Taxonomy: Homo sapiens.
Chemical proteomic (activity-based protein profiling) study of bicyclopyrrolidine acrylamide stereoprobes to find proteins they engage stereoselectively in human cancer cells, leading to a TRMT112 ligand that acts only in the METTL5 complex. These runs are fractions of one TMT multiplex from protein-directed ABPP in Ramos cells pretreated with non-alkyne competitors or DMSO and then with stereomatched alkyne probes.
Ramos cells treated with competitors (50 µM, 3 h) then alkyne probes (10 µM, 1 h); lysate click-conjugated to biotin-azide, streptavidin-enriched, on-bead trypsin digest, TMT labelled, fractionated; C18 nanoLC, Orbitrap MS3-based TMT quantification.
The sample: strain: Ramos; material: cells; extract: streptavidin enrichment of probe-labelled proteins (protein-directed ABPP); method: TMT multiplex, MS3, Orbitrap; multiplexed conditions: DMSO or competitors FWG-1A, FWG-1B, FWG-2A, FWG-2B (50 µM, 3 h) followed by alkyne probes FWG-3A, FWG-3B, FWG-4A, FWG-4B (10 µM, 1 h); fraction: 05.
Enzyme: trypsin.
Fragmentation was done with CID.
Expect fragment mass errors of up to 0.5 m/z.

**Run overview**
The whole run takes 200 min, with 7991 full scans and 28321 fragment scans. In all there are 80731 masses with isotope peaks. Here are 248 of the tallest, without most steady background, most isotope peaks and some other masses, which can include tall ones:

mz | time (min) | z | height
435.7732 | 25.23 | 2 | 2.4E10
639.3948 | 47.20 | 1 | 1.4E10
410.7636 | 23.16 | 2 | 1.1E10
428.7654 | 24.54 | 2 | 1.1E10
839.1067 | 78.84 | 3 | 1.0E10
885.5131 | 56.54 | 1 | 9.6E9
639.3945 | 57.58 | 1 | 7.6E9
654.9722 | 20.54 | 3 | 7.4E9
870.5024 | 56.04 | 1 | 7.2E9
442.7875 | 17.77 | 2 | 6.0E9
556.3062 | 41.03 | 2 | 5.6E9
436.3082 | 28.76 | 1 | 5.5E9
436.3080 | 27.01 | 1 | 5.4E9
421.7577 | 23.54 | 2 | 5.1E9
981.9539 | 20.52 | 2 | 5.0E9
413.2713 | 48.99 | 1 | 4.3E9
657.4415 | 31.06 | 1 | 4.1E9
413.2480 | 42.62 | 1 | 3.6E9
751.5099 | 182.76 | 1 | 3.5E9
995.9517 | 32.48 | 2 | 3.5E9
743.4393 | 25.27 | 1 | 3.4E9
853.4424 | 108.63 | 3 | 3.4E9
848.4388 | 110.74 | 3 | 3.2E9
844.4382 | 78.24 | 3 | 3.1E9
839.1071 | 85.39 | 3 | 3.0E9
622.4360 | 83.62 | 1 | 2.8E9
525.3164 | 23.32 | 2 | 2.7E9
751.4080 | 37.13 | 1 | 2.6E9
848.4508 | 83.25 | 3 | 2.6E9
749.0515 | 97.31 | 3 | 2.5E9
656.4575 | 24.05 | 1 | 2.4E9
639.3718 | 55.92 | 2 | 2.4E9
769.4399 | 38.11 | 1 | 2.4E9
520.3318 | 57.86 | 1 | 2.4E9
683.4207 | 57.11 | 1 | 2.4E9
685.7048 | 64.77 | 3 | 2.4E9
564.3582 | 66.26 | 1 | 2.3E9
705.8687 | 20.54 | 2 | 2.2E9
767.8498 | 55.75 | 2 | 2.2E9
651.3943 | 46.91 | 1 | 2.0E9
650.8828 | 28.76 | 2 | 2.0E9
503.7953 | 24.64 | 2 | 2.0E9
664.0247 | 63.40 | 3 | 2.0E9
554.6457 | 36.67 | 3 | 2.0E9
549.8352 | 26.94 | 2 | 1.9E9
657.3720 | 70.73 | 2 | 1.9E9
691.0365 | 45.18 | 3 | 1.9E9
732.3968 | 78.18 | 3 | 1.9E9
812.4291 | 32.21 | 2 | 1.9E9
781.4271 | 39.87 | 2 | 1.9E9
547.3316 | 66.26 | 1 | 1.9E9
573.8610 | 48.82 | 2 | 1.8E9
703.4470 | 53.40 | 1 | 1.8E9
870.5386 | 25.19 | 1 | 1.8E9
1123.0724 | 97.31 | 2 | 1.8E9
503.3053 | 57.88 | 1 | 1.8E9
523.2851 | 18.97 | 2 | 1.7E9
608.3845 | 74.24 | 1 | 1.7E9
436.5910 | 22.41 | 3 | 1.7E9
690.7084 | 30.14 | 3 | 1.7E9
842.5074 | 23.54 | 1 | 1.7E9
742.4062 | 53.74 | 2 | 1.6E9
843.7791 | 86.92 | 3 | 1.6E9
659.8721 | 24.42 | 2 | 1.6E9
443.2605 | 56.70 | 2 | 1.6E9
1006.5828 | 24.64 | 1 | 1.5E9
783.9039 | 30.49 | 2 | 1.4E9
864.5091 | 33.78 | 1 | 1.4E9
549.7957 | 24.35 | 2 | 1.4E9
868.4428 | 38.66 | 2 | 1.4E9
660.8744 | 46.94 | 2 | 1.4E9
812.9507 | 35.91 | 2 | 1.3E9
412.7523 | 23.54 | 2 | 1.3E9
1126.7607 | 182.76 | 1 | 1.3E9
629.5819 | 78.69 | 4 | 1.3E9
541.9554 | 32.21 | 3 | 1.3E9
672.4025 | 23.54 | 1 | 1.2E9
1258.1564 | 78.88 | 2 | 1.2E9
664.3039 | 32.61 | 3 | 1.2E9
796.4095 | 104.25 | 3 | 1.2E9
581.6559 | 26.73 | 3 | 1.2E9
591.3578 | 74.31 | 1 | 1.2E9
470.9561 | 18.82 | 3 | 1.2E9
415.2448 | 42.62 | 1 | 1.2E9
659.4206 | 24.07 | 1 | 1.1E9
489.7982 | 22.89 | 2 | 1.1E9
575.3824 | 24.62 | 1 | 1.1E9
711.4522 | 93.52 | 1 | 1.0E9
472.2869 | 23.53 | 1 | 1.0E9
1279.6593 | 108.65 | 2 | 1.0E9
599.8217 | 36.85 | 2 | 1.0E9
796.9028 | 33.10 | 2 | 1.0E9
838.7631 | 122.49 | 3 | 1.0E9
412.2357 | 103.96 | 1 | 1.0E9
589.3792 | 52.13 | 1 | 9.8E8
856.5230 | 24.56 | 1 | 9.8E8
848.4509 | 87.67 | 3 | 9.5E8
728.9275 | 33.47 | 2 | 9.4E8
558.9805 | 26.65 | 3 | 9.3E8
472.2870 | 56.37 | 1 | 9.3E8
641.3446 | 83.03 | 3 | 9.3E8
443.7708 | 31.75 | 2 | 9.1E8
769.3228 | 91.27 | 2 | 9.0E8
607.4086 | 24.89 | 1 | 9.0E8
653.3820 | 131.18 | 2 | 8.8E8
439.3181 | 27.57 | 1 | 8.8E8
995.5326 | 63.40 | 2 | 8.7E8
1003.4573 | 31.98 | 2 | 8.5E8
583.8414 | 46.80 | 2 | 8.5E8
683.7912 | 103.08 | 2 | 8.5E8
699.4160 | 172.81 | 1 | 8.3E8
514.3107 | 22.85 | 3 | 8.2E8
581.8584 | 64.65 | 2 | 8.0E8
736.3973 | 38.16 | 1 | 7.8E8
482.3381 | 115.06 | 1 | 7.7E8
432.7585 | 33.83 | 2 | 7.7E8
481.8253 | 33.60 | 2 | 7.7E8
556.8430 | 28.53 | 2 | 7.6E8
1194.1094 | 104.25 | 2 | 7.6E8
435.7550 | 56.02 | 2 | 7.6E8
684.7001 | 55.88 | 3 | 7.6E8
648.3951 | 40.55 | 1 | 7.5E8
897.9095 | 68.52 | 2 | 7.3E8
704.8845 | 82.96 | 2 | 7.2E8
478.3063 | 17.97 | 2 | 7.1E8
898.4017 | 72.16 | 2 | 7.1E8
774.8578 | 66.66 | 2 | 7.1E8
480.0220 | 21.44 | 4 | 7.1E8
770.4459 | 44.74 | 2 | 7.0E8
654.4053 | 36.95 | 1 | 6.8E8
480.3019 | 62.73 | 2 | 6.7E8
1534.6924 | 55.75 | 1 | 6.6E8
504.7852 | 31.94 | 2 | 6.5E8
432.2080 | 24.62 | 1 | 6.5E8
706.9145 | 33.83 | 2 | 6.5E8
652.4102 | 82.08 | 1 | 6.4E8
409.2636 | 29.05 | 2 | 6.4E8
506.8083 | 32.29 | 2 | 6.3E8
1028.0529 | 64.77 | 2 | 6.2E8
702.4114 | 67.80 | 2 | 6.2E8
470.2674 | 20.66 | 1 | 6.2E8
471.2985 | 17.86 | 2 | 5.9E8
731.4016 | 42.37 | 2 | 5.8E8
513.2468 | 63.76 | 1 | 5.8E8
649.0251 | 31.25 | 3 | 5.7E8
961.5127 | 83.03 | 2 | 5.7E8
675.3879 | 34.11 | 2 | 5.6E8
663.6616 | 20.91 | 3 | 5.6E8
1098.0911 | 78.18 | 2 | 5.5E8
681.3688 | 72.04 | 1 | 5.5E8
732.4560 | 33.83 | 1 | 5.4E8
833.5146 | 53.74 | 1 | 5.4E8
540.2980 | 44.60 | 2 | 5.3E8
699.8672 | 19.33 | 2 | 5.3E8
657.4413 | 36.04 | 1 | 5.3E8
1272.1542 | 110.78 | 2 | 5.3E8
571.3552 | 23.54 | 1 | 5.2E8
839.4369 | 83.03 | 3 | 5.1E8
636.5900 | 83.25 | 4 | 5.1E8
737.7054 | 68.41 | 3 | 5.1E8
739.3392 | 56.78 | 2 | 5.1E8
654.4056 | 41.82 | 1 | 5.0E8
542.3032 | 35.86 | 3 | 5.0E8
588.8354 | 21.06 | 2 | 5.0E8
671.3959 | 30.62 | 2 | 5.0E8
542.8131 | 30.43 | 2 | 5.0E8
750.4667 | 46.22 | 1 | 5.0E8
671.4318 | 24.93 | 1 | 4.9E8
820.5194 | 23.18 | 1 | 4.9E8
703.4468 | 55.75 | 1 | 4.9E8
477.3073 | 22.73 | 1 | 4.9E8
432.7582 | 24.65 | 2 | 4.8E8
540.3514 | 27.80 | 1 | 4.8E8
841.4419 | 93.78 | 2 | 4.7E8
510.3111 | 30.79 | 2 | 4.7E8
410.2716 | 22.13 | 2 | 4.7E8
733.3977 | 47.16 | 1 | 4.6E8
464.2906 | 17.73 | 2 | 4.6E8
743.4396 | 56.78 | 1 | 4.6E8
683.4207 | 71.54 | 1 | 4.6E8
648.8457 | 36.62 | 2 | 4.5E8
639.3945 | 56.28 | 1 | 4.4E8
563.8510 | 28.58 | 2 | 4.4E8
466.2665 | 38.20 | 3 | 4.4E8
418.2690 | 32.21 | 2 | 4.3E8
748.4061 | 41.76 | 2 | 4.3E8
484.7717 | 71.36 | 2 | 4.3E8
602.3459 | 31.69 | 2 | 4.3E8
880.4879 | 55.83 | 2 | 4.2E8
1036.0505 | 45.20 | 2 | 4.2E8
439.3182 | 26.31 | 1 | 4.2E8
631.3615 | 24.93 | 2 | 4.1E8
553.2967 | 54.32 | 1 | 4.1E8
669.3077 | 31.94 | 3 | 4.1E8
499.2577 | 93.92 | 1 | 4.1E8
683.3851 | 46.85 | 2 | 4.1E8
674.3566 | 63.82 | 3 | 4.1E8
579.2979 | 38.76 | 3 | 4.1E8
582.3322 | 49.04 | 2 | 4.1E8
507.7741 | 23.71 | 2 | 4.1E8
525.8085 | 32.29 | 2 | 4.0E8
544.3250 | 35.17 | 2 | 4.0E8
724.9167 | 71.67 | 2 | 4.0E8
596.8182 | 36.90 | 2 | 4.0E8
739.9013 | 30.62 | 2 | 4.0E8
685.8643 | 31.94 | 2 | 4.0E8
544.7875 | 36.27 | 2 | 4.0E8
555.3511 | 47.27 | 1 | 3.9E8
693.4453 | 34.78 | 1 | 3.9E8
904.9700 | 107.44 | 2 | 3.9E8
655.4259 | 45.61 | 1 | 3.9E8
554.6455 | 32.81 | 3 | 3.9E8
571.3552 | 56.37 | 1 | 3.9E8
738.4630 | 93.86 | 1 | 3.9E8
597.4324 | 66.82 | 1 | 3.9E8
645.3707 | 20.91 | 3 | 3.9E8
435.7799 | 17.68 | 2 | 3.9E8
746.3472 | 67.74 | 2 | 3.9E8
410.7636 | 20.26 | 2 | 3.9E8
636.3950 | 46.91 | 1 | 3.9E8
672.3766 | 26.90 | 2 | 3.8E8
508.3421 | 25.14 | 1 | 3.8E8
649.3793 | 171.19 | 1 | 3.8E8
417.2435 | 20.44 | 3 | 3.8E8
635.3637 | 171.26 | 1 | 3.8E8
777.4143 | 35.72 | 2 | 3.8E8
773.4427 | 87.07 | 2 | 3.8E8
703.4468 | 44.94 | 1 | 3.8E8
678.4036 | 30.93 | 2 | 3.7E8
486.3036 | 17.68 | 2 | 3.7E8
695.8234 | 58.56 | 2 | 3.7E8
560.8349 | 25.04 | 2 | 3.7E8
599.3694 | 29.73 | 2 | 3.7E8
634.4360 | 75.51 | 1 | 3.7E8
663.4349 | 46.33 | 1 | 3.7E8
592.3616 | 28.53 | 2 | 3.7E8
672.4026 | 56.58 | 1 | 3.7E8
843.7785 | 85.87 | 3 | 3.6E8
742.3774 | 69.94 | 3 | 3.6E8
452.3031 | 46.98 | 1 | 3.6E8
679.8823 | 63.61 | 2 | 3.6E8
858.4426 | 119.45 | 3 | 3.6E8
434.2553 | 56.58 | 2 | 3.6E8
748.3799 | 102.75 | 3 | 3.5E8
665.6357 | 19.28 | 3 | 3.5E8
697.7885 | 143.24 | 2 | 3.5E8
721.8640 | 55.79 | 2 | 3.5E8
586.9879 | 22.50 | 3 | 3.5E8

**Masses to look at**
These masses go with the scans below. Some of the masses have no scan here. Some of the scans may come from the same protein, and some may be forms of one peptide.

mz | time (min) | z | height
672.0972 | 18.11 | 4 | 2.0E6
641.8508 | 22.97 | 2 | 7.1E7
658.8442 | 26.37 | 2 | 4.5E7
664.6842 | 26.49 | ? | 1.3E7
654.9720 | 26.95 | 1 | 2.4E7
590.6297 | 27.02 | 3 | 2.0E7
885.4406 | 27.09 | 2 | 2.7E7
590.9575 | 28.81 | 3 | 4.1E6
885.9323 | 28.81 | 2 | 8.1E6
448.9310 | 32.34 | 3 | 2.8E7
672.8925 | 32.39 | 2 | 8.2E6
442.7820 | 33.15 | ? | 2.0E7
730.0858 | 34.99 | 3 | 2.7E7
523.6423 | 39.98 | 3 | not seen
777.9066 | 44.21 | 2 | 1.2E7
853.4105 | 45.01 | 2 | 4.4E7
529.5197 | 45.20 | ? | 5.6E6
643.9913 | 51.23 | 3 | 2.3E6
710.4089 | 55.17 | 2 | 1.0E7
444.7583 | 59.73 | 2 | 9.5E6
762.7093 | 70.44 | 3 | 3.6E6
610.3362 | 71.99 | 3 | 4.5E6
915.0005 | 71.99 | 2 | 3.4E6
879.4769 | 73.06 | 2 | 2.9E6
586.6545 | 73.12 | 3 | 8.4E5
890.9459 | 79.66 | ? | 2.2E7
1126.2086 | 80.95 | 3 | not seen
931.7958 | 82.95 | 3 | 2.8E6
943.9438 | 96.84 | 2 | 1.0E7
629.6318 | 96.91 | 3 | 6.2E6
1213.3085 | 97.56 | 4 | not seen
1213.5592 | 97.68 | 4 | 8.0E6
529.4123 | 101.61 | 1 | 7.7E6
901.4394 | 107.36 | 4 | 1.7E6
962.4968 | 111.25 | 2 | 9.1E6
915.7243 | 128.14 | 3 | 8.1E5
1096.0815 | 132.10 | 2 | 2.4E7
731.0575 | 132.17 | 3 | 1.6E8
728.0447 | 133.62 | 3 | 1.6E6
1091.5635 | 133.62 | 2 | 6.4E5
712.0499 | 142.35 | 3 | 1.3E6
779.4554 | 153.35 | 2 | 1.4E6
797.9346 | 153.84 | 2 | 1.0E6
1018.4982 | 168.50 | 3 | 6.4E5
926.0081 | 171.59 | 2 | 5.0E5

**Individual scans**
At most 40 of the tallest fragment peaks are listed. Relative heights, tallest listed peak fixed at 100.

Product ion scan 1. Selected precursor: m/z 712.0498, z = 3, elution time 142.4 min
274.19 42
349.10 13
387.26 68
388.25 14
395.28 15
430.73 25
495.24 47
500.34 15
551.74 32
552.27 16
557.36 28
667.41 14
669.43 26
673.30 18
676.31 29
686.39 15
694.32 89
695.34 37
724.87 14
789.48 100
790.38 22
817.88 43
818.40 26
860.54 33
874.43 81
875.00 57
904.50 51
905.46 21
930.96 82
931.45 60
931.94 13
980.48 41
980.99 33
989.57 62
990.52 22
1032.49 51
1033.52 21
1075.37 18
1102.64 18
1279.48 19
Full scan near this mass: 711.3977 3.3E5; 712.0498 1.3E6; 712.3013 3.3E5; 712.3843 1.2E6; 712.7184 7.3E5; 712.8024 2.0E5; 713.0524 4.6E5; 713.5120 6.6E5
Peak annotations: 274.19 (y2) | 387.26 (y3) | 500.34 (y4) | 557.36 (y5) | 686.39 (y6) | 904.50 (y8) | 1032.49 (y9) | 676.31 (b3) | 860.54 (b5) | 430.73 (b5^2+) | 989.57 (b6) | 1102.64 (b7) | 724.87 (b10^2+) | 817.88 (b12^2+) | 874.43 (b13^2+) | 930.96 (b14^2+) | 980.48 (b15^2+) | 669.43 (y6-NH3) | 395.28 (y7^2+ or b4^2+) | 673.30 (y12^2+ or b9^2+) | 789.48 (y7 or b4) | 388.25 (y3 M+1) | 905.46 (y8 M+1) | 990.52 (b6 M+1) | 1033.52 (y9 M+1)
Peptide call: (+304.21)-EELIAELQDCEGLIVR, probability 99%

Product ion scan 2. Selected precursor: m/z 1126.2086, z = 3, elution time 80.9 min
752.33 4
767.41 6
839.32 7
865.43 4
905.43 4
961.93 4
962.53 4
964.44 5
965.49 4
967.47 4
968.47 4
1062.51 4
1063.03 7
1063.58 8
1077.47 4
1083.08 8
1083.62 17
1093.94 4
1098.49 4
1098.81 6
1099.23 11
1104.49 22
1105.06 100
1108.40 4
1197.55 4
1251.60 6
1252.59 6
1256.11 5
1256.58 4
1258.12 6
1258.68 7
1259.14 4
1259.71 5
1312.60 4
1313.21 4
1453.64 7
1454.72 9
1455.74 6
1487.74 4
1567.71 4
Peak annotations: 752.33 (y6) | 865.43 (y7) | 964.44 (y8) | 1063.58 (y9) | 1251.60 (y11) | 1453.64 (y13) | 1062.51 (b16^2+) | 1567.71 (b11-NH3) | 1104.49 (b17-NH3^2+ or b17-H2O^2+) | 965.49 (y8 M+1) | 1252.59 (y11 M+1)
Peptide call: (+304.21)-TLYDAELSQMQSHISDTSVVLSM(+15.99)DNNR at M+2, probability 35%; alternatively (+304.21)-TLYDAELSQMQ(+0.98)SHISDTSVVLSM(+15.99)DNNR at M+1, probability 30%; alternatively (+304.21)-TLYDAELSQ(+0.98)MQSHISDTSVVLSM(+15.99)DNNR at M+1, probability 25%
Deamidation and a 13C precursor both add about 1 Da.

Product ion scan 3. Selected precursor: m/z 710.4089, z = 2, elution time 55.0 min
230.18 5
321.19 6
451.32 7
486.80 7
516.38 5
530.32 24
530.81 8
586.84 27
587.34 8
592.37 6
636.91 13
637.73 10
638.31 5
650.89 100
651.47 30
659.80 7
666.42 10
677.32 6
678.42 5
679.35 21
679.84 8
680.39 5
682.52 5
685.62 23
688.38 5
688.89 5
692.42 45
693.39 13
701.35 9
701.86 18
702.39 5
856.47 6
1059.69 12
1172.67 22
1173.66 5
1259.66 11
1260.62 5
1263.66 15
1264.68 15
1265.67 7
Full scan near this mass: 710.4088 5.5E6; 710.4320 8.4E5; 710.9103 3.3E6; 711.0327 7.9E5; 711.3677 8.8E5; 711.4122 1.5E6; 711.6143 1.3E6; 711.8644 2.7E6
Peak annotations: no ion series assigned
Peptide call: no confident match

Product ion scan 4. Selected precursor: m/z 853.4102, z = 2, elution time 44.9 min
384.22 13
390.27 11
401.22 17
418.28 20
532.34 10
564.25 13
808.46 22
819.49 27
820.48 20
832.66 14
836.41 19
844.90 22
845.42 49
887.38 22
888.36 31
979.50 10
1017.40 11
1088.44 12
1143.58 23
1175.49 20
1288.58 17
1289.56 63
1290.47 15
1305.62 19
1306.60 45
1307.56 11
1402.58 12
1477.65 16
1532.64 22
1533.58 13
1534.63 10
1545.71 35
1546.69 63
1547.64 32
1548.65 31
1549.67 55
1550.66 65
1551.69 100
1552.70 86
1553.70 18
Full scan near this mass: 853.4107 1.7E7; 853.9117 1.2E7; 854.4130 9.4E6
Peak annotations: 401.22 (y3) | 564.25 (y4) | 887.38 (y6) | 1288.58 (y10) | 418.28 (b1) | 532.34 (b2) | 819.49 (b5) | 979.50 (b6) | 1305.62 (b8) | 1402.58 (b9) | 384.22 (y3-NH3) | 390.27 (a1)
Peptide call: (+304.21)-LNSAEC(+57.02)YYPER, probability 90%

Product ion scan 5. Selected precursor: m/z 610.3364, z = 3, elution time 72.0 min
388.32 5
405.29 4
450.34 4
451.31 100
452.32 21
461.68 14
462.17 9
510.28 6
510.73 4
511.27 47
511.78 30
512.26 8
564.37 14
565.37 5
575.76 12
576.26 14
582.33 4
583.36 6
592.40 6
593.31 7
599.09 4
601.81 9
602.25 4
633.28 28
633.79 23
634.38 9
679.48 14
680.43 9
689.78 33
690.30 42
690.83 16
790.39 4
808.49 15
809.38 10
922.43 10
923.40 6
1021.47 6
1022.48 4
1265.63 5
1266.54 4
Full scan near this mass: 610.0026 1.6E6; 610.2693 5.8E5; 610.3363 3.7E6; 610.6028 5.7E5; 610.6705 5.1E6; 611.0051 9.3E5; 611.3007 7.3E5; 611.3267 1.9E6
Peak annotations: 451.31 (y1) | 564.37 (y2) | 679.48 (y3) | 808.49 (y4) | 510.73 (y6^2+) | 922.43 (b5) | 461.68 (b5^2+) | 1021.47 (b6) | 576.26 (b7^2+) | 1265.63 (b8) | 633.28 (b8^2+) | 690.30 (b9^2+) | 790.39 (y4-H2O) | 452.32 (y1 M+1) | 565.37 (y2 M+1) | 923.40 (b5 M+1) | 1022.48 (b6 M+1) | 1266.54 (b8 M+1)
Peptide call: (+304.21)-NM(+15.99)QDLVEDLK(+304.21), probability 99%

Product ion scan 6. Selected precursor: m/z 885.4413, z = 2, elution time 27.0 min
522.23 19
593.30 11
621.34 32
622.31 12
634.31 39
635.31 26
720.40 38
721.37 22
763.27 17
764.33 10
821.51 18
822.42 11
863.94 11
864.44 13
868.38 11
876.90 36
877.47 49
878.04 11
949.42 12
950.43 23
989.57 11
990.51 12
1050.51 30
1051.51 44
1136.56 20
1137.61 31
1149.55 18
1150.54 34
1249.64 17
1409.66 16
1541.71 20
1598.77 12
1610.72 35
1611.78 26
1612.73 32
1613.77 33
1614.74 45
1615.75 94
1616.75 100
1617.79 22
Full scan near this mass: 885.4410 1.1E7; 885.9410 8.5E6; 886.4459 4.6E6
Peak annotations: 634.31 (y6) | 763.27 (y7) | 949.42 (y9) | 1050.51 (y10) | 1149.55 (y11) | 522.23 (b2) | 621.34 (b3) | 720.40 (b4) | 821.51 (b5) | 1136.56 (b8) | 989.57 (b7-H2O) | 593.30 (a3) | 876.90 (parent-H2O^2+) | 622.31 (b3 M+1) | 721.37 (b4 M+1) | 764.33 (y7 M+1) | 822.42 (b5 M+1)
Peptide call: (+304.21)-GC(+57.02)VVTSVESNSNGR, probability 90%

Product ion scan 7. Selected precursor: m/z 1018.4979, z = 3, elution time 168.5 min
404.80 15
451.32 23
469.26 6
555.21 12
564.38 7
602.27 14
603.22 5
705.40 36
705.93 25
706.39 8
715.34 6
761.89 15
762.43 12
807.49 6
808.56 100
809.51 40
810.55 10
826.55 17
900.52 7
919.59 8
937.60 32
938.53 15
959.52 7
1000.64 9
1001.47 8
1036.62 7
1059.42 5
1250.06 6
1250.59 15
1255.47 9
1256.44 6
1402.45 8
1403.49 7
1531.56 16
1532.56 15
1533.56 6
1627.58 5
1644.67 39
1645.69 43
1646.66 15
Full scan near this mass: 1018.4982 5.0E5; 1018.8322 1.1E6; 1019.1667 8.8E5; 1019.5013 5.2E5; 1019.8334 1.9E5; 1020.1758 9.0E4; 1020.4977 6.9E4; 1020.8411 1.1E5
Peak annotations: 451.32 (y1) | 564.38 (y2) | 808.56 (y4) | 404.80 (y4^2+) | 937.60 (y5) | 469.26 (y5^2+) | 1036.62 (y6) | 705.40 (y9^2+) | 761.89 (y10^2+) | 826.55 (y11^2+) | 1250.59 (y18^2+) | 555.21 (b5) | 1255.47 (b11) | 1402.45 (b12) | 1531.56 (b13) | 1644.67 (b14) | 1059.42 (b18^2+) | 919.59 (y5-H2O) | 1627.58 (b14-NH3) | 1000.64 (b17-H2O^2+) | 809.51 (y4 M+1) | 938.53 (y5 M+1) | 1256.44 (b11 M+1) | 1403.49 (b12 M+1) | 1532.56 (b13 M+1) | 1645.69 (b14 M+1)
Peptide call: SQEPLPDDDEEFELPEFVEPFLK(+304.21), probability 90%

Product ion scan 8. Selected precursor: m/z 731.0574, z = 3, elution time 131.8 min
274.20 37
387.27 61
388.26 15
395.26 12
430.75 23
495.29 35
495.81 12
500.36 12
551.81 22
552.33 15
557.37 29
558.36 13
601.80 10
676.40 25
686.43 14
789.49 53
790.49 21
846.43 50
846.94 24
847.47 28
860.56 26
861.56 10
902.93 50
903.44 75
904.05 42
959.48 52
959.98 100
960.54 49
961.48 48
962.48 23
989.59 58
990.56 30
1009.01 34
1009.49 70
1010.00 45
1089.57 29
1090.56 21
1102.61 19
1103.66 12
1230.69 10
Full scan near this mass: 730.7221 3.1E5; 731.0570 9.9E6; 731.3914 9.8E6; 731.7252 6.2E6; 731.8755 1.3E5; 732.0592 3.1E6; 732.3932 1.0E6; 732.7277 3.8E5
Relative to scan 1, the neutral mass is about 57.02 Da heavier. Recurring here: scan 1's b5^2+, b6, b7, y2, y3, y4, y5 and y6. Shifted by that mass, divided by the ion's charge: scan 1's b15^2+ to 1009.49, y9 to 1089.57.
Peak annotations: 274.20 (y2) | 387.27 (y3) | 500.36 (y4) | 557.37 (y5) | 686.43 (y6) | 846.43 (y7) | 1089.57 (y9) | 601.80 (y10^2+) | 676.40 (b3) | 789.49 (b4) | 395.26 (b4^2+) | 860.56 (b5) | 430.75 (b5^2+) | 989.59 (b6) | 495.29 (b6^2+) | 1102.61 (b7) | 551.81 (b7^2+) | 1230.69 (b8) | 903.44 (b13^2+) | 959.98 (b14^2+) | 1009.49 (b15^2+) | 388.26 (y3 M+1) | 558.36 (y5 M+1) | 790.49 (b4 M+1) | 861.56 (b5 M+1) | 990.56 (b6 M+1) | 1090.56 (y9 M+1) | 1103.66 (b7 M+1)
Peptide call: (+304.21)-EELIAELQDC(+57.02)EGLIVR, probability 99%

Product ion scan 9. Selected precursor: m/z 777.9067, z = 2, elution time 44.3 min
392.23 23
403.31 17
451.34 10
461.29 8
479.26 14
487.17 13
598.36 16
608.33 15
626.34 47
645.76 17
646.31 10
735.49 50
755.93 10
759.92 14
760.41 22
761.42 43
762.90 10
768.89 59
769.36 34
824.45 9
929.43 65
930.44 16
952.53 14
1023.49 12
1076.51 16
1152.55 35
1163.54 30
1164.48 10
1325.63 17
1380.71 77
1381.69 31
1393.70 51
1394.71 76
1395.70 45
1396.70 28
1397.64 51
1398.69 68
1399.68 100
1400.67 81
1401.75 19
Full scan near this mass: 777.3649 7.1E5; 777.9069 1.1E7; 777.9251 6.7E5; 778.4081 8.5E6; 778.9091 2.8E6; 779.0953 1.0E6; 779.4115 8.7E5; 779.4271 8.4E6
Peak annotations: 403.31 (y3) | 929.43 (y8) | 1076.51 (y9) | 1163.54 (y10) | 392.23 (b1) | 479.26 (b2) | 626.34 (b3) | 824.45 (b5) | 952.53 (b6) | 1023.49 (b7) | 1152.55 (b8) | 1380.71 (b10) | 461.29 (b2-H2O) | 608.33 (b3-H2O) | 451.34 (a2) | 598.36 (a3) | 768.89 (parent-H2O^2+) | 930.44 (y8 M+1) | 1164.48 (y10 M+1) | 1381.69 (b10 M+1)
Peptide call: (+304.21)-SSFPTQAELDR, probability 99%

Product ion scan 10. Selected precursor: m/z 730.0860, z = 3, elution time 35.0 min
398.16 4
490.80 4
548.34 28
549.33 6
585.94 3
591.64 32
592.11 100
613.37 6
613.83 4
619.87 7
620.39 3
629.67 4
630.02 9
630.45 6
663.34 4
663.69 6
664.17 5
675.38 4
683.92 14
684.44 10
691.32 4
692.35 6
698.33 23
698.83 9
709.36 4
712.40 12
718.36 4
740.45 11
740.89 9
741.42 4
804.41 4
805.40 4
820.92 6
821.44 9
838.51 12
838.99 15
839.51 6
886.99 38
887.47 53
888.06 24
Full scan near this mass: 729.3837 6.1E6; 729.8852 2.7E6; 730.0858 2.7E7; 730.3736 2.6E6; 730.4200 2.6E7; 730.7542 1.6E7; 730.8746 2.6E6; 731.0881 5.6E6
Peak annotations: 548.34 (y2) | 683.92 (y6^2+) | 740.45 (y7^2+) | 838.99 (y9^2+) | 887.47 (y10^2+) | 591.64 (y10^3+) | 630.02 (y11^3+) | 709.36 (b7) | 821.44 (b12^2+) | 398.16 (b4-H2O) | 691.32 (b7-H2O) | 804.41 (b8-H2O) | 549.33 (y2 M+1)
Peptide call: EATNPPVIQEEK(+304.21)PK(+304.21), probability 99%

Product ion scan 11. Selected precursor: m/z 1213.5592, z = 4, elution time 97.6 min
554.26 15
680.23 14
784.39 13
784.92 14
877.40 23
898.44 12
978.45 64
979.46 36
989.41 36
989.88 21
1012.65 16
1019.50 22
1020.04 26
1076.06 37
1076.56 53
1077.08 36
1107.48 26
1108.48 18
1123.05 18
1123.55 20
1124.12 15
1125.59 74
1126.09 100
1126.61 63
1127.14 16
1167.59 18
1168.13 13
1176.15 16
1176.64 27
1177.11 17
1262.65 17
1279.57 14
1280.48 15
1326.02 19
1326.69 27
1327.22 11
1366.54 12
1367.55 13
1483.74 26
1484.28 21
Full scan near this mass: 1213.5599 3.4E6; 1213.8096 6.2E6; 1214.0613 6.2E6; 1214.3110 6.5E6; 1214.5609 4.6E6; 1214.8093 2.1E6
Peak annotations: 554.26 (y4) | 877.40 (y6) | 978.45 (y7) | 1107.48 (y8) | 1279.57 (y10) | 1366.54 (y11) | 1012.65 (b3) | 784.39 (b8^2+) | 898.44 (b10^2+) | 1019.50 (b12^2+) | 1076.56 (b13^2+) | 1126.09 (b14^2+) | 1176.15 (b15^2+) | 1326.69 (b18^2+) | 1483.74 (b21^2+) | 1262.65 (b17^2+ or y10-NH3) | 979.46 (y7 M+1) | 1108.48 (y8 M+1)
Peptide call: (+304.21)-K(+304.21)C(+57.02)DPTEVELDNQIVTATQSNIC(+57.02)DEDSATETC(+57.02)YTYDR at M+1, probability 75%

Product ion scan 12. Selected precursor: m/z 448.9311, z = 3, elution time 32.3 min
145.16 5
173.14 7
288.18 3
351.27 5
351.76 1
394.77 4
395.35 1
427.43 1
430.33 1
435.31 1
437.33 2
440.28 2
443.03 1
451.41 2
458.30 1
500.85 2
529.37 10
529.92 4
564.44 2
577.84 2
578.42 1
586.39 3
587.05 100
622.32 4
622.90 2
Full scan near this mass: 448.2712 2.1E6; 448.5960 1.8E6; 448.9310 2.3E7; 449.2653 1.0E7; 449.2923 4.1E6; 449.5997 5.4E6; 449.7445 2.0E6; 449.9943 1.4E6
Peak annotations: 564.44 (y2) | 351.27 (y3^2+) | 394.77 (y4^2+) | 500.85 (y6^2+) | 529.37 (y7^2+) | 587.05 (y8^2+) | 622.32 (y9^2+) | 173.14 (b2) | 288.18 (b3) | 458.30 (b5) | 440.28 (b5-H2O) | 145.16 (a2)
Peptide call: TADGIVSHLK(+304.21), probability 99%

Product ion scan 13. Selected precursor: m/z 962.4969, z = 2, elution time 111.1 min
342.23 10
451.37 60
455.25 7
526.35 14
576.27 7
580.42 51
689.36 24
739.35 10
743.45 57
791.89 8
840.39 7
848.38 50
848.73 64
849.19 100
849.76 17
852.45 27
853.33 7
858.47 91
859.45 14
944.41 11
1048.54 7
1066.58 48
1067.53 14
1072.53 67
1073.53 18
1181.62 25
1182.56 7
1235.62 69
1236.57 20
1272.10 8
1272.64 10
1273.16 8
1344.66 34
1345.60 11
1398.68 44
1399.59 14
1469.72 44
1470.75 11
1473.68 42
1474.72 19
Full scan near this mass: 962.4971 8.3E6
Peak annotations: 451.37 (y1) | 580.42 (y2) | 743.45 (y3) | 858.47 (y4) | 1072.53 (y6) | 1235.62 (y7) | 1398.68 (y8) | 1469.72 (y9) | 791.89 (y10^2+) | 848.73 (y11^2+) | 342.23 (b3) | 455.25 (b4) | 526.35 (b5) | 689.36 (b6) | 852.45 (b7) | 1066.58 (b9) | 1181.62 (b10) | 1344.66 (b11) | 1473.68 (b12) | 840.39 (y4-H2O) | 1048.54 (b9-H2O) | 853.33 (b7 M+1) | 859.45 (y4 M+1) | 1067.53 (b9 M+1) | 1073.53 (y6 M+1) | 1182.56 (b10 M+1) | 1236.57 (y7 M+1) | 1345.60 (b11 M+1) | 1399.59 (y8 M+1) | 1470.75 (y9 M+1) | 1474.72 (b12 M+1)
Peptide call: DLLIAYYDVDYEK(+304.21), probability 99%

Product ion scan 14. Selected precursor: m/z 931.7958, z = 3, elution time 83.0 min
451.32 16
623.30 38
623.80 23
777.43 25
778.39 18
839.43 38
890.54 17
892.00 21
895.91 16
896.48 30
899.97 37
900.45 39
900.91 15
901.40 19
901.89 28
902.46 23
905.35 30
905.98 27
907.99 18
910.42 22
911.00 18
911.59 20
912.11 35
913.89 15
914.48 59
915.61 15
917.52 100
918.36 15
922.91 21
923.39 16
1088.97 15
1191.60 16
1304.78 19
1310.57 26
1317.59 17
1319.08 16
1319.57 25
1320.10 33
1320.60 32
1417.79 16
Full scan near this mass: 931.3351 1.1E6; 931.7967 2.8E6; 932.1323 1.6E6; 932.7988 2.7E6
Peak annotations: 1088.97 (y20^2+) | 890.54 (b6) | 1320.60 (b11) | 1310.57 (b22^2+) | 623.30 (y10^2+ or y5-NH3)
Peptide call: (+304.21)-ALQSGQ(+0.98)C(+57.02)AGAALDVFTEEPPRDR, probability 40%; alternatively (+304.21)-ALQ(+0.98)SGQC(+57.02)AGAALDVFTEEPPRDR, probability 15%
Localization is not certain.

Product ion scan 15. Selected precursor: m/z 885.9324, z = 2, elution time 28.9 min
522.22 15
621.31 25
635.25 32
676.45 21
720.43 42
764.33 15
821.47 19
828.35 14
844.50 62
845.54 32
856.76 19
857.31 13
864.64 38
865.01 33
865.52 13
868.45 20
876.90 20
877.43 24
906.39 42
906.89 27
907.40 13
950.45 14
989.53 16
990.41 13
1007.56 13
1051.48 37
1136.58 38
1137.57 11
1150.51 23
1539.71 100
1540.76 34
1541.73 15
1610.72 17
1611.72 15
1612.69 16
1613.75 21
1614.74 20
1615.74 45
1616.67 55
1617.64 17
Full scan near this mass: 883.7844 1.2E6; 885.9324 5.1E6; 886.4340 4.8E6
Compared with scan 6, the neutral mass is about 0.98 Da heavier. Shared peaks include that scan's b2, b3, b4, b5 and b8.
Peak annotations: 635.25 (y6) | 764.33 (y7) | 950.45 (y9) | 1051.48 (y10) | 1150.51 (y11) | 522.22 (b2) | 621.31 (b3) | 720.43 (b4) | 821.47 (b5) | 1007.56 (b7) | 1136.58 (b8) | 1539.71 (b12) | 989.53 (b7-H2O) | 876.90 (parent-H2O^2+) | 990.41 (b7-H2O M+1) | 1137.57 (b8 M+1) | 1540.76 (b12 M+1)
Peptide call: (+304.21)-GC(+57.02)VVTSVESNSN(+0.98)GR, probability 95%

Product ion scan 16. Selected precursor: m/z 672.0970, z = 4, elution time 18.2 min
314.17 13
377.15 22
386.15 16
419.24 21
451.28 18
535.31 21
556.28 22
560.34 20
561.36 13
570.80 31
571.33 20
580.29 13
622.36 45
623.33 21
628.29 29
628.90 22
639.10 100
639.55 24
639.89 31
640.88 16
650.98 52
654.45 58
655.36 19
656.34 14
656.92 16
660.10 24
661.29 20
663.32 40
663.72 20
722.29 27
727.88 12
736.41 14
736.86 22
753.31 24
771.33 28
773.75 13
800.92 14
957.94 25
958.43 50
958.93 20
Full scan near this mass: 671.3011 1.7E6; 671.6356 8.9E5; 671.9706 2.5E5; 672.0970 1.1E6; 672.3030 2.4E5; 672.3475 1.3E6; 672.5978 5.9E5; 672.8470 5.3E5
Peak annotations: 451.28 (y1) | 580.29 (y2) | 570.80 (y5^2+) | 736.86 (y8^2+) | 800.92 (y9^2+) | 958.43 (y12^2+) | 639.10 (y12^3+) | 419.24 (b1) | 556.28 (b2) | 314.17 (b3^2+) | 771.33 (b5) | 386.15 (b5^2+) | 773.75 (b12^2+) | 753.31 (b5-H2O) | 663.32 (b10-H2O^2+)
Peptide call: (+304.21)-NHAGSPGC(+57.02)EESDAGK(+304.21)EK(+304.21), probability 99%

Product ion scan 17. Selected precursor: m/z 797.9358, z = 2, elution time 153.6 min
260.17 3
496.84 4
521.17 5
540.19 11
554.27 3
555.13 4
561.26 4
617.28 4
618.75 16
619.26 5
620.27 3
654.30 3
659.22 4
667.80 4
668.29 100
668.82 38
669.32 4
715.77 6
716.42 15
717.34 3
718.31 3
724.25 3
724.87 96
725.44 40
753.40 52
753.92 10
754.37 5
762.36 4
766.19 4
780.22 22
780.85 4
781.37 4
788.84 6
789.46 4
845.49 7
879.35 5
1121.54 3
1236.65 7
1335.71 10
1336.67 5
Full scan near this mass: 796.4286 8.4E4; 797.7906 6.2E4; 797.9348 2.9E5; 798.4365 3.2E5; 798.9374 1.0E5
Peak annotations: 260.17 (y3) | 879.35 (y8) | 617.28 (b3) | 716.42 (b4) | 845.49 (b5) | 1121.54 (b7) | 1236.65 (b8) | 1335.71 (b9) | 788.84 (parent-H2O^2+) | 717.34 (b4 M+1) | 1336.67 (b9 M+1)
Peptide call: (+304.21)-QALVEFEDVLGA, probability 90%

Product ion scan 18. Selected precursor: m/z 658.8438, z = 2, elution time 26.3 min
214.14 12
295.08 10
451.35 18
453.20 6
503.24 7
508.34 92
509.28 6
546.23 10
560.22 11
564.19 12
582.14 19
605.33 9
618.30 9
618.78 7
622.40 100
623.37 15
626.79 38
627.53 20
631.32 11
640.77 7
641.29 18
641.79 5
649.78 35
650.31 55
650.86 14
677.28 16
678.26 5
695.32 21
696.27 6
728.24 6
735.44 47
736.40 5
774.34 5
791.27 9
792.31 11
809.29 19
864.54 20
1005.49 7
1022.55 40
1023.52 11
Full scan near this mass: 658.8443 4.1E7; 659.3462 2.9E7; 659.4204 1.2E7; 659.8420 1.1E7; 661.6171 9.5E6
Peak annotations: 451.35 (y1) | 508.34 (y2) | 622.40 (y3) | 735.44 (y4) | 864.54 (y5) | 1022.55 (y7) | 295.08 (b2) | 453.20 (b4) | 582.14 (b5) | 695.32 (b6) | 809.29 (b7) | 605.33 (y3-NH3) | 1005.49 (y7-NH3) | 564.19 (b5-H2O) | 677.28 (b6-H2O) | 791.27 (b7-H2O) | 792.31 (b7-NH3) | 650.31 (parent-H2O^2+) | 509.28 (y2 M+1) | 623.37 (y3 M+1) | 678.26 (b6-H2O M+1) | 696.27 (b6 M+1) | 736.40 (y4 M+1) | 1023.52 (y7 M+1)
Peptide call: FM(+15.99)GTELNGK(+304.21), probability 99%

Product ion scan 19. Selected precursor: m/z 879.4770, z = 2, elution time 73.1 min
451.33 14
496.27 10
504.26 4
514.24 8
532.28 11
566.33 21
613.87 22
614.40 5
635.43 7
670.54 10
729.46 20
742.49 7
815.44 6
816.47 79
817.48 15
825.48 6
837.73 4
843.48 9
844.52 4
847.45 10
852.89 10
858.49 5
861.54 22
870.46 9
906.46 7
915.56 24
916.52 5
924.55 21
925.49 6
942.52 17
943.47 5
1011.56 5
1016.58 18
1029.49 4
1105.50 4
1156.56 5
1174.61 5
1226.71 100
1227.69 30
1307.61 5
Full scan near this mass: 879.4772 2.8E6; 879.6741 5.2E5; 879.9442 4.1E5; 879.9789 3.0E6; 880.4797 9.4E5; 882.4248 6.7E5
Peak annotations: 451.33 (y1) | 566.33 (y2) | 729.46 (y3) | 816.47 (y4) | 915.56 (y5) | 1016.58 (y6) | 1226.71 (y8) | 613.87 (y8^2+) | 670.54 (y9^2+) | 532.28 (b5) | 742.49 (b7) | 843.48 (b8) | 942.52 (b9) | 1029.49 (b10) | 1307.61 (b12) | 514.24 (b5-H2O) | 825.48 (b8-H2O) | 924.55 (b9-H2O) | 1011.56 (b10-H2O) | 1174.61 (b11-H2O) | 504.26 (a5) | 815.44 (a8) | 870.46 (parent-H2O^2+) | 817.48 (y4 M+1) | 844.52 (b8 M+1) | 916.52 (y5 M+1) | 925.49 (b9-H2O M+1) | 943.47 (b9 M+1) | 1227.69 (y8 M+1)
Peptide call: STTELPLTVSYDK(+304.21), probability 99%

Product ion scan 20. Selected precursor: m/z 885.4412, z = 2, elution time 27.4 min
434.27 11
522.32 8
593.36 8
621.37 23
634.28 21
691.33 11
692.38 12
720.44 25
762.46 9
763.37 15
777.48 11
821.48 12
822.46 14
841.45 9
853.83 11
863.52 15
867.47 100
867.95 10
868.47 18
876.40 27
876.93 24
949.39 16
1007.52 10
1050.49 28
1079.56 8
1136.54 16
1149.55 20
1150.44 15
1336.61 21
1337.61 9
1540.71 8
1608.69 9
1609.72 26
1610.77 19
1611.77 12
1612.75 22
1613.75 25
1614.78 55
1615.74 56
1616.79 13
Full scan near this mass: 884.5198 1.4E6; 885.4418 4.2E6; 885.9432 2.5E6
The same precursor as scan 6 and at about the same time. Shared peaks include that scan's b4, b5, b8, y6, y7, y9, y10 and y11.
Peak annotations: 634.28 (y6) | 763.37 (y7) | 949.39 (y9) | 1050.49 (y10) | 1149.55 (y11) | 522.32 (b2) | 621.37 (b3) | 720.44 (b4) | 821.48 (b5) | 1007.52 (b7) | 1136.54 (b8) | 593.36 (a3) | 692.38 (a4) | 876.40 (parent-H2O^2+) | 1150.44 (y11 M+1)
Peptide call: (+304.21)-GC(+57.02)VVTSVESNSNGR, probability 99%

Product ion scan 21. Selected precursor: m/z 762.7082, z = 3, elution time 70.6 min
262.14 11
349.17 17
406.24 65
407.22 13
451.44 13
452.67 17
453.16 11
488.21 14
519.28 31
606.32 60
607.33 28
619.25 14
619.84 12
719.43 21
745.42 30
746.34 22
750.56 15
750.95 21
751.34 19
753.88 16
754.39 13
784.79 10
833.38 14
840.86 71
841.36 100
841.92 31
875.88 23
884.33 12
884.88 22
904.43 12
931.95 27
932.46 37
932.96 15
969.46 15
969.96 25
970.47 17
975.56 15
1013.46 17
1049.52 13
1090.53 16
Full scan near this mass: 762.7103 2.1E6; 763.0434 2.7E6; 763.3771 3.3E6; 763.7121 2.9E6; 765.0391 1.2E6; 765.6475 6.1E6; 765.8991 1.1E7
Peak annotations: 262.14 (y2) | 349.17 (y3) | 519.28 (y5) | 606.32 (y6) | 719.43 (y7) | 1049.52 (y10) | 833.38 (b6) | 904.43 (b7) | 975.56 (b8) | 1090.53 (b9) | 619.25 (b10^2+) | 841.36 (b14^2+) | 884.88 (b15^2+) | 969.96 (b17^2+) | 1013.46 (b18^2+) | 406.24 (y4 or b1) | 931.95 (b16-H2O^2+ or y19-H2O^2+)
Peptide call: (+304.21)-TSGGPEAADFSDQLSLGSSR, probability 99%

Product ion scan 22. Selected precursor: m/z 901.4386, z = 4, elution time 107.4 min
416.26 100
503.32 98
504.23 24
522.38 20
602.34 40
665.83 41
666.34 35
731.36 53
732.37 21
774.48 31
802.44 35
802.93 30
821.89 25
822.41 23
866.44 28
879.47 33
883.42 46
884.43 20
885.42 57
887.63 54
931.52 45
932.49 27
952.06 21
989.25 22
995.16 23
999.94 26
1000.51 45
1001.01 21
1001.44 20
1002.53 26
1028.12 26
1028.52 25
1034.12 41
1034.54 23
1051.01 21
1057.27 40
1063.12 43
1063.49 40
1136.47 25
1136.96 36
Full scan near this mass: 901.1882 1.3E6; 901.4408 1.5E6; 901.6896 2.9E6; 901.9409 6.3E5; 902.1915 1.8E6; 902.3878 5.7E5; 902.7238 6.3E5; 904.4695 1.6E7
Peak annotations: 416.26 (y4) | 503.32 (y5) | 602.34 (y6) | 731.36 (y7) | 931.52 (y9) | 999.94 (y20^2+) | 1136.96 (y23^2+) | 774.48 (b5) | 887.63 (b6) | 1002.53 (b7) | 866.44 (b15^2+) | 504.23 (y5 M+1) | 732.37 (y7 M+1) | 932.49 (y9 M+1)
Peptide call: (+304.21)-GLVEAIDTQVDGTGADTM(+15.99)SDTSSVSLEVSPGSR at M+1, probability 90%

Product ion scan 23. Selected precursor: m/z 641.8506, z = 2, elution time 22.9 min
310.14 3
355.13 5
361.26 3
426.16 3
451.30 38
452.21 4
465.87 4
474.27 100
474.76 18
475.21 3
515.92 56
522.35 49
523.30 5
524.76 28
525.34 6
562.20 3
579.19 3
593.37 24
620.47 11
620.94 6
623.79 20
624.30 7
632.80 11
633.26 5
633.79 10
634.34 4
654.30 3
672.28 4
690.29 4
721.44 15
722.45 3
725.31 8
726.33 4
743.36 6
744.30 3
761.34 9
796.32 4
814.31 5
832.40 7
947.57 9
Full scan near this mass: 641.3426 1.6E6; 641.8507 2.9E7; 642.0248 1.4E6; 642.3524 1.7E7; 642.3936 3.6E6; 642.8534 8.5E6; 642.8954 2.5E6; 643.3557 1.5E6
Peak annotations: 451.30 (y1) | 522.35 (y2) | 593.37 (y3) | 721.44 (y4) | 361.26 (y4^2+) | 947.57 (y6) | 474.27 (y6^2+) | 524.76 (y7^2+) | 562.20 (b5) | 690.29 (b6) | 761.34 (b7) | 832.40 (b8) | 515.92 (y7-H2O^2+) | 672.28 (b6-H2O) | 743.36 (b7-H2O) | 814.31 (b8-H2O) | 632.80 (parent-H2O^2+) | 452.21 (y1 M+1) | 523.30 (y2 M+1) | 722.45 (y4 M+1)
Peptide call: FSTPEQAAK(+304.21), probability 99%

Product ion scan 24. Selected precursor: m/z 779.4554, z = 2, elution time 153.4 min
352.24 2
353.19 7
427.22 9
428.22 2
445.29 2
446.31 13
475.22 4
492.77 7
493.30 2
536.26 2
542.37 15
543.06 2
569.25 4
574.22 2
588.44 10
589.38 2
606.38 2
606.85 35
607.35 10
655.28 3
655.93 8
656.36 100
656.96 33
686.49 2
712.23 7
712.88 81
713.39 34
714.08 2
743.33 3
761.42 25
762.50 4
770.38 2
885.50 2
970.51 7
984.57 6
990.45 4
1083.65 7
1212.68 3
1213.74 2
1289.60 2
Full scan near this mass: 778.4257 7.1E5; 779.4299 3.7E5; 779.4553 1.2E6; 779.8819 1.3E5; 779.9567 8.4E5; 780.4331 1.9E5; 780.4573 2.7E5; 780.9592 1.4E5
Peak annotations: 574.22 (y5) | 970.51 (y9) | 588.44 (b3) | 885.50 (b6) | 984.57 (b7) | 1212.68 (b9) | 655.28 (y6-H2O) | 589.38 (b3 M+1) | 1213.74 (b9 M+1)
Peptide call: (+304.21)-AVIPEAVVEVLD, probability 90%

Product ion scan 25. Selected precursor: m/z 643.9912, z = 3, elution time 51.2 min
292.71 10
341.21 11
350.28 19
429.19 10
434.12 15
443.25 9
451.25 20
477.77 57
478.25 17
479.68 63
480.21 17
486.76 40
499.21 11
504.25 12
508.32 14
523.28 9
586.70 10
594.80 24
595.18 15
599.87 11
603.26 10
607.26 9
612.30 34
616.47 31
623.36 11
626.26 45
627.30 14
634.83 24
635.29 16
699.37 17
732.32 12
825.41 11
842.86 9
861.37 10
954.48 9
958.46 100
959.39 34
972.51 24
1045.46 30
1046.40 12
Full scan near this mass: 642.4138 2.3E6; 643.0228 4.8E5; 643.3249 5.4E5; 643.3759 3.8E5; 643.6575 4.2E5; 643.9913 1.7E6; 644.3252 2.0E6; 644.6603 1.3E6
Peak annotations: 504.25 (y4) | 603.26 (y5) | 732.32 (y6) | 861.37 (y7) | 958.46 (y8) | 479.68 (y8^2+) | 1045.46 (y9) | 523.28 (y9^2+) | 616.47 (y10^2+) | 499.21 (b2) | 612.30 (b3) | 699.37 (b4) | 350.28 (b4^2+) | 443.25 (b5^2+) | 972.51 (b6) | 486.76 (b6^2+) | 599.87 (b8^2+) | 842.86 (b12^2+) | 607.26 (y10-H2O^2+) | 954.48 (b6-H2O) | 959.39 (y8 M+1) | 1046.40 (y9 M+1)
Peptide call: (+304.21)-HGISWSPEEVEEAR, probability 99%

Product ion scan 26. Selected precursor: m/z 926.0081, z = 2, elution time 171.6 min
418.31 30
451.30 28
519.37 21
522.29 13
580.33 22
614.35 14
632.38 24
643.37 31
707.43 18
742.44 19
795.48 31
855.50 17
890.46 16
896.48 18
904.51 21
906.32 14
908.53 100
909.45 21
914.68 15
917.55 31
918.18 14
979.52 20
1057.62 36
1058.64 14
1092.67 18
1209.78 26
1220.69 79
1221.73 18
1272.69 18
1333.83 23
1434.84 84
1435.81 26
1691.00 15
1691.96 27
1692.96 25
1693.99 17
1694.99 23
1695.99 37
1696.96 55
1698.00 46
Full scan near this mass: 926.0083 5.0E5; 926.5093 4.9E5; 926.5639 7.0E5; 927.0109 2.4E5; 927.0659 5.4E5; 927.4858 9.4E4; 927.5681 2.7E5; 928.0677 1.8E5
Peak annotations: no ion series assigned
Peptide call: unassigned

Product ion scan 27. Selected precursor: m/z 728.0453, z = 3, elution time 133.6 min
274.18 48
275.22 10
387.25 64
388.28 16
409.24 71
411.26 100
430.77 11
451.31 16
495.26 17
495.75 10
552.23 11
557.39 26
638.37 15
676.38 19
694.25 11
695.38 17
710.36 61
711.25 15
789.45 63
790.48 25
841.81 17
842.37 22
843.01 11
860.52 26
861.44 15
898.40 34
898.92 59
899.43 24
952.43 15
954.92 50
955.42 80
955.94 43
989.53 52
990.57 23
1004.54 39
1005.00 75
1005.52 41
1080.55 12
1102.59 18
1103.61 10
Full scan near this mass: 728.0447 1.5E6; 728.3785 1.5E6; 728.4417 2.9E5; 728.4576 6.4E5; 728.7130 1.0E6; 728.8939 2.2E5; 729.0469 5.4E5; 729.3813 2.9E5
Compared with scan 8, this peptide measures about 9.04 Da lighter. The peaks in common include scan 8's b5, b5^2+, b6, b6^2+, b7, y2, y3 and y5. Moved by the same mass, divided by the ion's charge: scan 8's b13^2+ to 898.92, b14^2+ to 955.42, b15^2+ to 1005.00, y9 to 1080.55.
Peak annotations: 274.18 (y2) | 387.25 (y3) | 557.39 (y5) | 952.43 (y8) | 1080.55 (y9) | 676.38 (b3) | 789.45 (b4) | 860.52 (b5) | 430.77 (b5^2+) | 989.53 (b6) | 495.26 (b6^2+) | 1102.59 (b7) | 841.81 (b12^2+) | 898.92 (b13^2+) | 955.42 (b14^2+) | 1005.00 (b15^2+) | 388.28 (y3 M+1) | 790.48 (b4 M+1) | 861.44 (b5 M+1) | 990.57 (b6 M+1) | 1103.61 (b7 M+1)
Peptide call: (+304.21)-EELIAELQDC(+47.98)EGLIVR, probability 85%

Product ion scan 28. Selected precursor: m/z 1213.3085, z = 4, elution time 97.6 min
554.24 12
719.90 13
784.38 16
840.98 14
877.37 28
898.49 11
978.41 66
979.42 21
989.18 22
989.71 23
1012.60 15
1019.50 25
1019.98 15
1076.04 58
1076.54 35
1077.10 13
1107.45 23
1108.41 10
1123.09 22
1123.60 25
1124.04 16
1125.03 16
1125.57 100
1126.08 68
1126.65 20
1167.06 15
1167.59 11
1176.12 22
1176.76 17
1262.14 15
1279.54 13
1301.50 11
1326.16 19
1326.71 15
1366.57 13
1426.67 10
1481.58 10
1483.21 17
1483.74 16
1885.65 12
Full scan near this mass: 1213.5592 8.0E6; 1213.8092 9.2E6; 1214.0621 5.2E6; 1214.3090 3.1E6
Peak annotations: 554.24 (y4) | 877.37 (y6) | 978.41 (y7) | 1107.45 (y8) | 1279.54 (y10) | 1366.57 (y11) | 1481.58 (y12) | 1885.65 (y15) | 1301.50 (y22^2+) | 1012.60 (b3) | 719.90 (b7^2+) | 784.38 (b8^2+) | 840.98 (b9^2+) | 898.49 (b10^2+) | 1019.50 (b12^2+) | 1076.04 (b13^2+) | 1125.57 (b14^2+) | 1176.12 (b15^2+) | 1262.14 (b17^2+) | 1326.16 (b18^2+) | 1426.67 (b20^2+) | 1483.21 (b21^2+) | 979.42 (y7 M+1) | 1108.41 (y8 M+1)
Peptide call: (+304.21)-K(+304.21)C(+57.02)DPTEVELDNQIVTATQSNIC(+57.02)DEDSATETC(+57.02)YTYDR, probability 99%

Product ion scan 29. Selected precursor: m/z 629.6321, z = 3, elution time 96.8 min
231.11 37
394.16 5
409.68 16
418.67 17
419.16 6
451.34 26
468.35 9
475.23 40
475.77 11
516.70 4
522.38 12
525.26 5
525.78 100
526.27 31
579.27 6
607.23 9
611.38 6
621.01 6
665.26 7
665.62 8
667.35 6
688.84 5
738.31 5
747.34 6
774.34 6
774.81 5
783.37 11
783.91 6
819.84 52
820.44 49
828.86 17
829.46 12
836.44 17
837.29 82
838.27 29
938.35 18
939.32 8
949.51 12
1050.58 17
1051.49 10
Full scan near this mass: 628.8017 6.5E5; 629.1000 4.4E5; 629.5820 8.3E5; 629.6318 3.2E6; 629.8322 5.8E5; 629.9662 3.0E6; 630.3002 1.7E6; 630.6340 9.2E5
Peak annotations: 231.11 (y2) | 394.16 (y3) | 837.29 (y7) | 938.35 (y8) | 836.44 (b5) | 949.51 (b6) | 475.23 (b6^2+) | 1050.58 (b7) | 525.78 (b7^2+) | 667.35 (b10^2+) | 828.86 (b12^2+) | 607.23 (y5-H2O) | 738.31 (b11-H2O^2+) | 819.84 (b12-H2O^2+) | 838.27 (y7 M+1) | 939.32 (y8 M+1)
Peptide call: (+304.21)-MVETALTPDAC(+57.02)YPD, probability 90%

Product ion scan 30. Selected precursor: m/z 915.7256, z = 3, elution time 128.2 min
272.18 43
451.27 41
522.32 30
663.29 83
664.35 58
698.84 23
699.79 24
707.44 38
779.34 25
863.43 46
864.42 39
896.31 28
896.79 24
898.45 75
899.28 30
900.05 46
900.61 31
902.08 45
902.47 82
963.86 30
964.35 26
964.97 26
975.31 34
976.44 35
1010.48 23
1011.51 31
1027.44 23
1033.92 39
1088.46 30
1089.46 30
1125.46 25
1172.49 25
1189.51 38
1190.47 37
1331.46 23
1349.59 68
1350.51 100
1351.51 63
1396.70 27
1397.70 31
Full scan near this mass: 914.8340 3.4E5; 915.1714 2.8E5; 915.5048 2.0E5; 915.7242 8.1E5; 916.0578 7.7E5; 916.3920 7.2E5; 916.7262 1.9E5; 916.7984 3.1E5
Peak annotations: 272.18 (y2) | 663.29 (y5) | 863.43 (y7) | 1396.70 (y11) | 698.84 (y11^2+) | 779.34 (y12^2+) | 975.31 (b7) | 1088.46 (b8) | 1189.51 (b9) | 1349.59 (b10) | 1172.49 (b9-NH3) | 1331.46 (b10-H2O) | 976.44 (b15-H2O^2+)
Peptide call: (+42.01)-M(+15.99)HNFEEELTC(+57.02)PIC(+57.02)YSIFEDPR, probability 90%

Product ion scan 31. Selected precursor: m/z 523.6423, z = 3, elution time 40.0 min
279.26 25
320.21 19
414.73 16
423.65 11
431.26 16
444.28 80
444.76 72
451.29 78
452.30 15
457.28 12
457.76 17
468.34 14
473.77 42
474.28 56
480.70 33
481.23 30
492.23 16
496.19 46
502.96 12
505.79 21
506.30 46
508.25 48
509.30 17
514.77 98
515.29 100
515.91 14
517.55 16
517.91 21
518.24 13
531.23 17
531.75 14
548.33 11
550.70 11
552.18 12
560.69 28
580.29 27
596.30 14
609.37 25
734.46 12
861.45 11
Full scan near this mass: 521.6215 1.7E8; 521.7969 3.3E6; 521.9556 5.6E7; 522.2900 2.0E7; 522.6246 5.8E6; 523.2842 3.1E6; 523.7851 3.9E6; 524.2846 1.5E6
Peak annotations: 451.29 (y1) | 508.25 (y2) | 609.37 (y3) | 861.45 (b5) | 431.26 (b5^2+) | 480.70 (b6^2+) | 531.23 (b7^2+) | 517.91 (parent-H2O^3+) | 452.30 (y1 M+1) | 509.30 (y2 M+1)
Peptide call: (+304.21)-QEDIAVTGK(+304.21), probability 99%

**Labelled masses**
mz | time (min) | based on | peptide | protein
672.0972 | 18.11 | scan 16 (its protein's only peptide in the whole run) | (+304.21)-NHAGSPGC(+57.02)EESDAGK(+304.21)EK(+304.21) | CASP2 (rests on one peptide)
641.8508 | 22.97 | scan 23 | FSTPEQAAK(+304.21) | HNRNPL
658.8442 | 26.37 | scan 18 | FM(+15.99)GTELNGK(+304.21) | PHGDH
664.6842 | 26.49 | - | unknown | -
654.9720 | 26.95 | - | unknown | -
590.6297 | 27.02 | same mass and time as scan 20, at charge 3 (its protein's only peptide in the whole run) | (+304.21)-GC(+57.02)VVTSVESNSNGR | PLEK (rests on one peptide)
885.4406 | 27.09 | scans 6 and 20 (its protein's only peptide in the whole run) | (+304.21)-GC(+57.02)VVTSVESNSNGR | PLEK (rests on one peptide)
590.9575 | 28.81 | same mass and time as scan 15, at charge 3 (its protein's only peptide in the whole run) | (+304.21)-GC(+57.02)VVTSVESNSN(+0.98)GR | PLEK (rests on one peptide)
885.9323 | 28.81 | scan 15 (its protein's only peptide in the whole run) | (+304.21)-GC(+57.02)VVTSVESNSN(+0.98)GR | PLEK (rests on one peptide)
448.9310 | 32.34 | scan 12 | TADGIVSHLK(+304.21) | PDIA3
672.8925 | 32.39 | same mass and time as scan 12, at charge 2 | TADGIVSHLK(+304.21) | PDIA3
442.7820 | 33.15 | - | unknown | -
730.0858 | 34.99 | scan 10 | EATNPPVIQEEK(+304.21)PK(+304.21) | PDIA3
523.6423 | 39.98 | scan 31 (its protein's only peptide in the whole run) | (+304.21)-QEDIAVTGK(+304.21) | VCPIP1 (rests on one peptide)
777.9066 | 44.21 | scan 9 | (+304.21)-SSFPTQAELDR | ZHX2
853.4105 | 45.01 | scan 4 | (+304.21)-LNSAEC(+57.02)YYPER | KEAP1
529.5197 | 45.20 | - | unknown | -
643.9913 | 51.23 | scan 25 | (+304.21)-HGISWSPEEVEEAR | ZHX2
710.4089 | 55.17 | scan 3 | unknown | -
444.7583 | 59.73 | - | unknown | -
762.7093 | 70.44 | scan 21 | (+304.21)-TSGGPEAADFSDQLSLGSSR | RPAP1
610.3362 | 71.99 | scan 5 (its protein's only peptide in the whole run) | (+304.21)-NM(+15.99)QDLVEDLK(+304.21) | KRT6C (or a close relative), a contaminant (rests on one peptide)
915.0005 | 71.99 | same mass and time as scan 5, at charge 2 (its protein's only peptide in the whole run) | (+304.21)-NM(+15.99)QDLVEDLK(+304.21) | KRT6C (or a close relative), a contaminant (rests on one peptide)
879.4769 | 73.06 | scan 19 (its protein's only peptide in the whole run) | STTELPLTVSYDK(+304.21) | CLPTM1L (rests on one peptide)
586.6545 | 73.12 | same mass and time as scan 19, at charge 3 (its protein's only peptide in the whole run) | STTELPLTVSYDK(+304.21) | CLPTM1L (rests on one peptide)
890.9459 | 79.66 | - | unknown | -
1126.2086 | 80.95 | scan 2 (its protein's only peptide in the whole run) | (+304.21)-TLYDAELSQMQSHISDTSVVLSM(+15.99)DNNR at M+2 (uncertain) | KRT3 (or a close relative), a contaminant (rests on one peptide)
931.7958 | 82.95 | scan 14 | (+304.21)-ALQSGQ(+0.98)C(+57.02)AGAALDVFTEEPPRDR (only a guess) | PHGDH, if the peptide is right
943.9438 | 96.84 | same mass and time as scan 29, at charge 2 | (+304.21)-MVETALTPDAC(+57.02)YPD | JCHAIN
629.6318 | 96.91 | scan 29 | (+304.21)-MVETALTPDAC(+57.02)YPD | JCHAIN
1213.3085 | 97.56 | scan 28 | (+304.21)-K(+304.21)C(+57.02)DPTEVELDNQIVTATQSNIC(+57.02)DEDSATETC(+57.02)YTYDR | JCHAIN
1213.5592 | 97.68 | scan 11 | (+304.21)-K(+304.21)C(+57.02)DPTEVELDNQIVTATQSNIC(+57.02)DEDSATETC(+57.02)YTYDR at M+1 (uncertain) | JCHAIN, if the peptide is right
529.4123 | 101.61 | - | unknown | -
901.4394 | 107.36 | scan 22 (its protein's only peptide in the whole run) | (+304.21)-GLVEAIDTQVDGTGADTM(+15.99)SDTSSVSLEVSPGSR at M+1 | TEX264 (rests on one peptide)
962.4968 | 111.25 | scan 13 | DLLIAYYDVDYEK(+304.21) | PDIA3
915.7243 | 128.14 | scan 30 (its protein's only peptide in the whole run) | (+42.01)-M(+15.99)HNFEEELTC(+57.02)PIC(+57.02)YSIFEDPR | TRIM59 (or a close relative) (rests on one peptide)
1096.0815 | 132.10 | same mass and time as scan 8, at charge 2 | (+304.21)-EELIAELQDC(+57.02)EGLIVR | PHGDH
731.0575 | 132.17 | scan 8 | (+304.21)-EELIAELQDC(+57.02)EGLIVR | PHGDH
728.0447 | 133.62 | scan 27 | (+304.21)-EELIAELQDC(+47.98)EGLIVR | PHGDH
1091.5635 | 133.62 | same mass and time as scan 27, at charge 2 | (+304.21)-EELIAELQDC(+47.98)EGLIVR | PHGDH
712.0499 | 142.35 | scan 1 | (+304.21)-EELIAELQDCEGLIVR | PHGDH
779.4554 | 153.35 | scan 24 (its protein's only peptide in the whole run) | (+304.21)-AVIPEAVVEVLD | PRMT3 (rests on one peptide)
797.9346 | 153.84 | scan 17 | (+304.21)-QALVEFEDVLGA | HNRNPL
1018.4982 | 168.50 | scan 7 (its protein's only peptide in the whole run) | SQEPLPDDDEEFELPEFVEPFLK(+304.21) | PRPF8 (rests on one peptide)
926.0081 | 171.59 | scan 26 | unknown | -

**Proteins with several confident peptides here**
- Scans 1, 8, 18 and 27: 2 peptides of D-3-phosphoglycerate dehydrogenase (PHGDH, O43175). These scans cover residues 39-54 and 138-146 of its 533 residues. Scan 14 may belong here too.
- Scans 9 and 25: 2 peptides of Zinc fingers and homeoboxes protein 2 (ZHX2, Q9Y6X8). These scans cover residues 317-330 and 551-561 of its 837 residues.
- Scans 10, 12 and 13: 3 peptides of Protein disulfide-isomerase A3 (PDIA3, P30101). These scans cover residues 120-129, 259-271 and 483-496 of its 505 residues.
- Scans 17 and 23: 2 peptides of Heterogeneous nuclear ribonucleoprotein L (HNRNPL, P14866). These scans cover residues 139-150 and 485-493 of its 589 residues.
- Scans 28 and 29: 2 peptides of Immunoglobulin J chain (JCHAIN, P01591). These scans cover residues 93-128 and 146-159 of its 159 residues. Scan 11 may belong here too.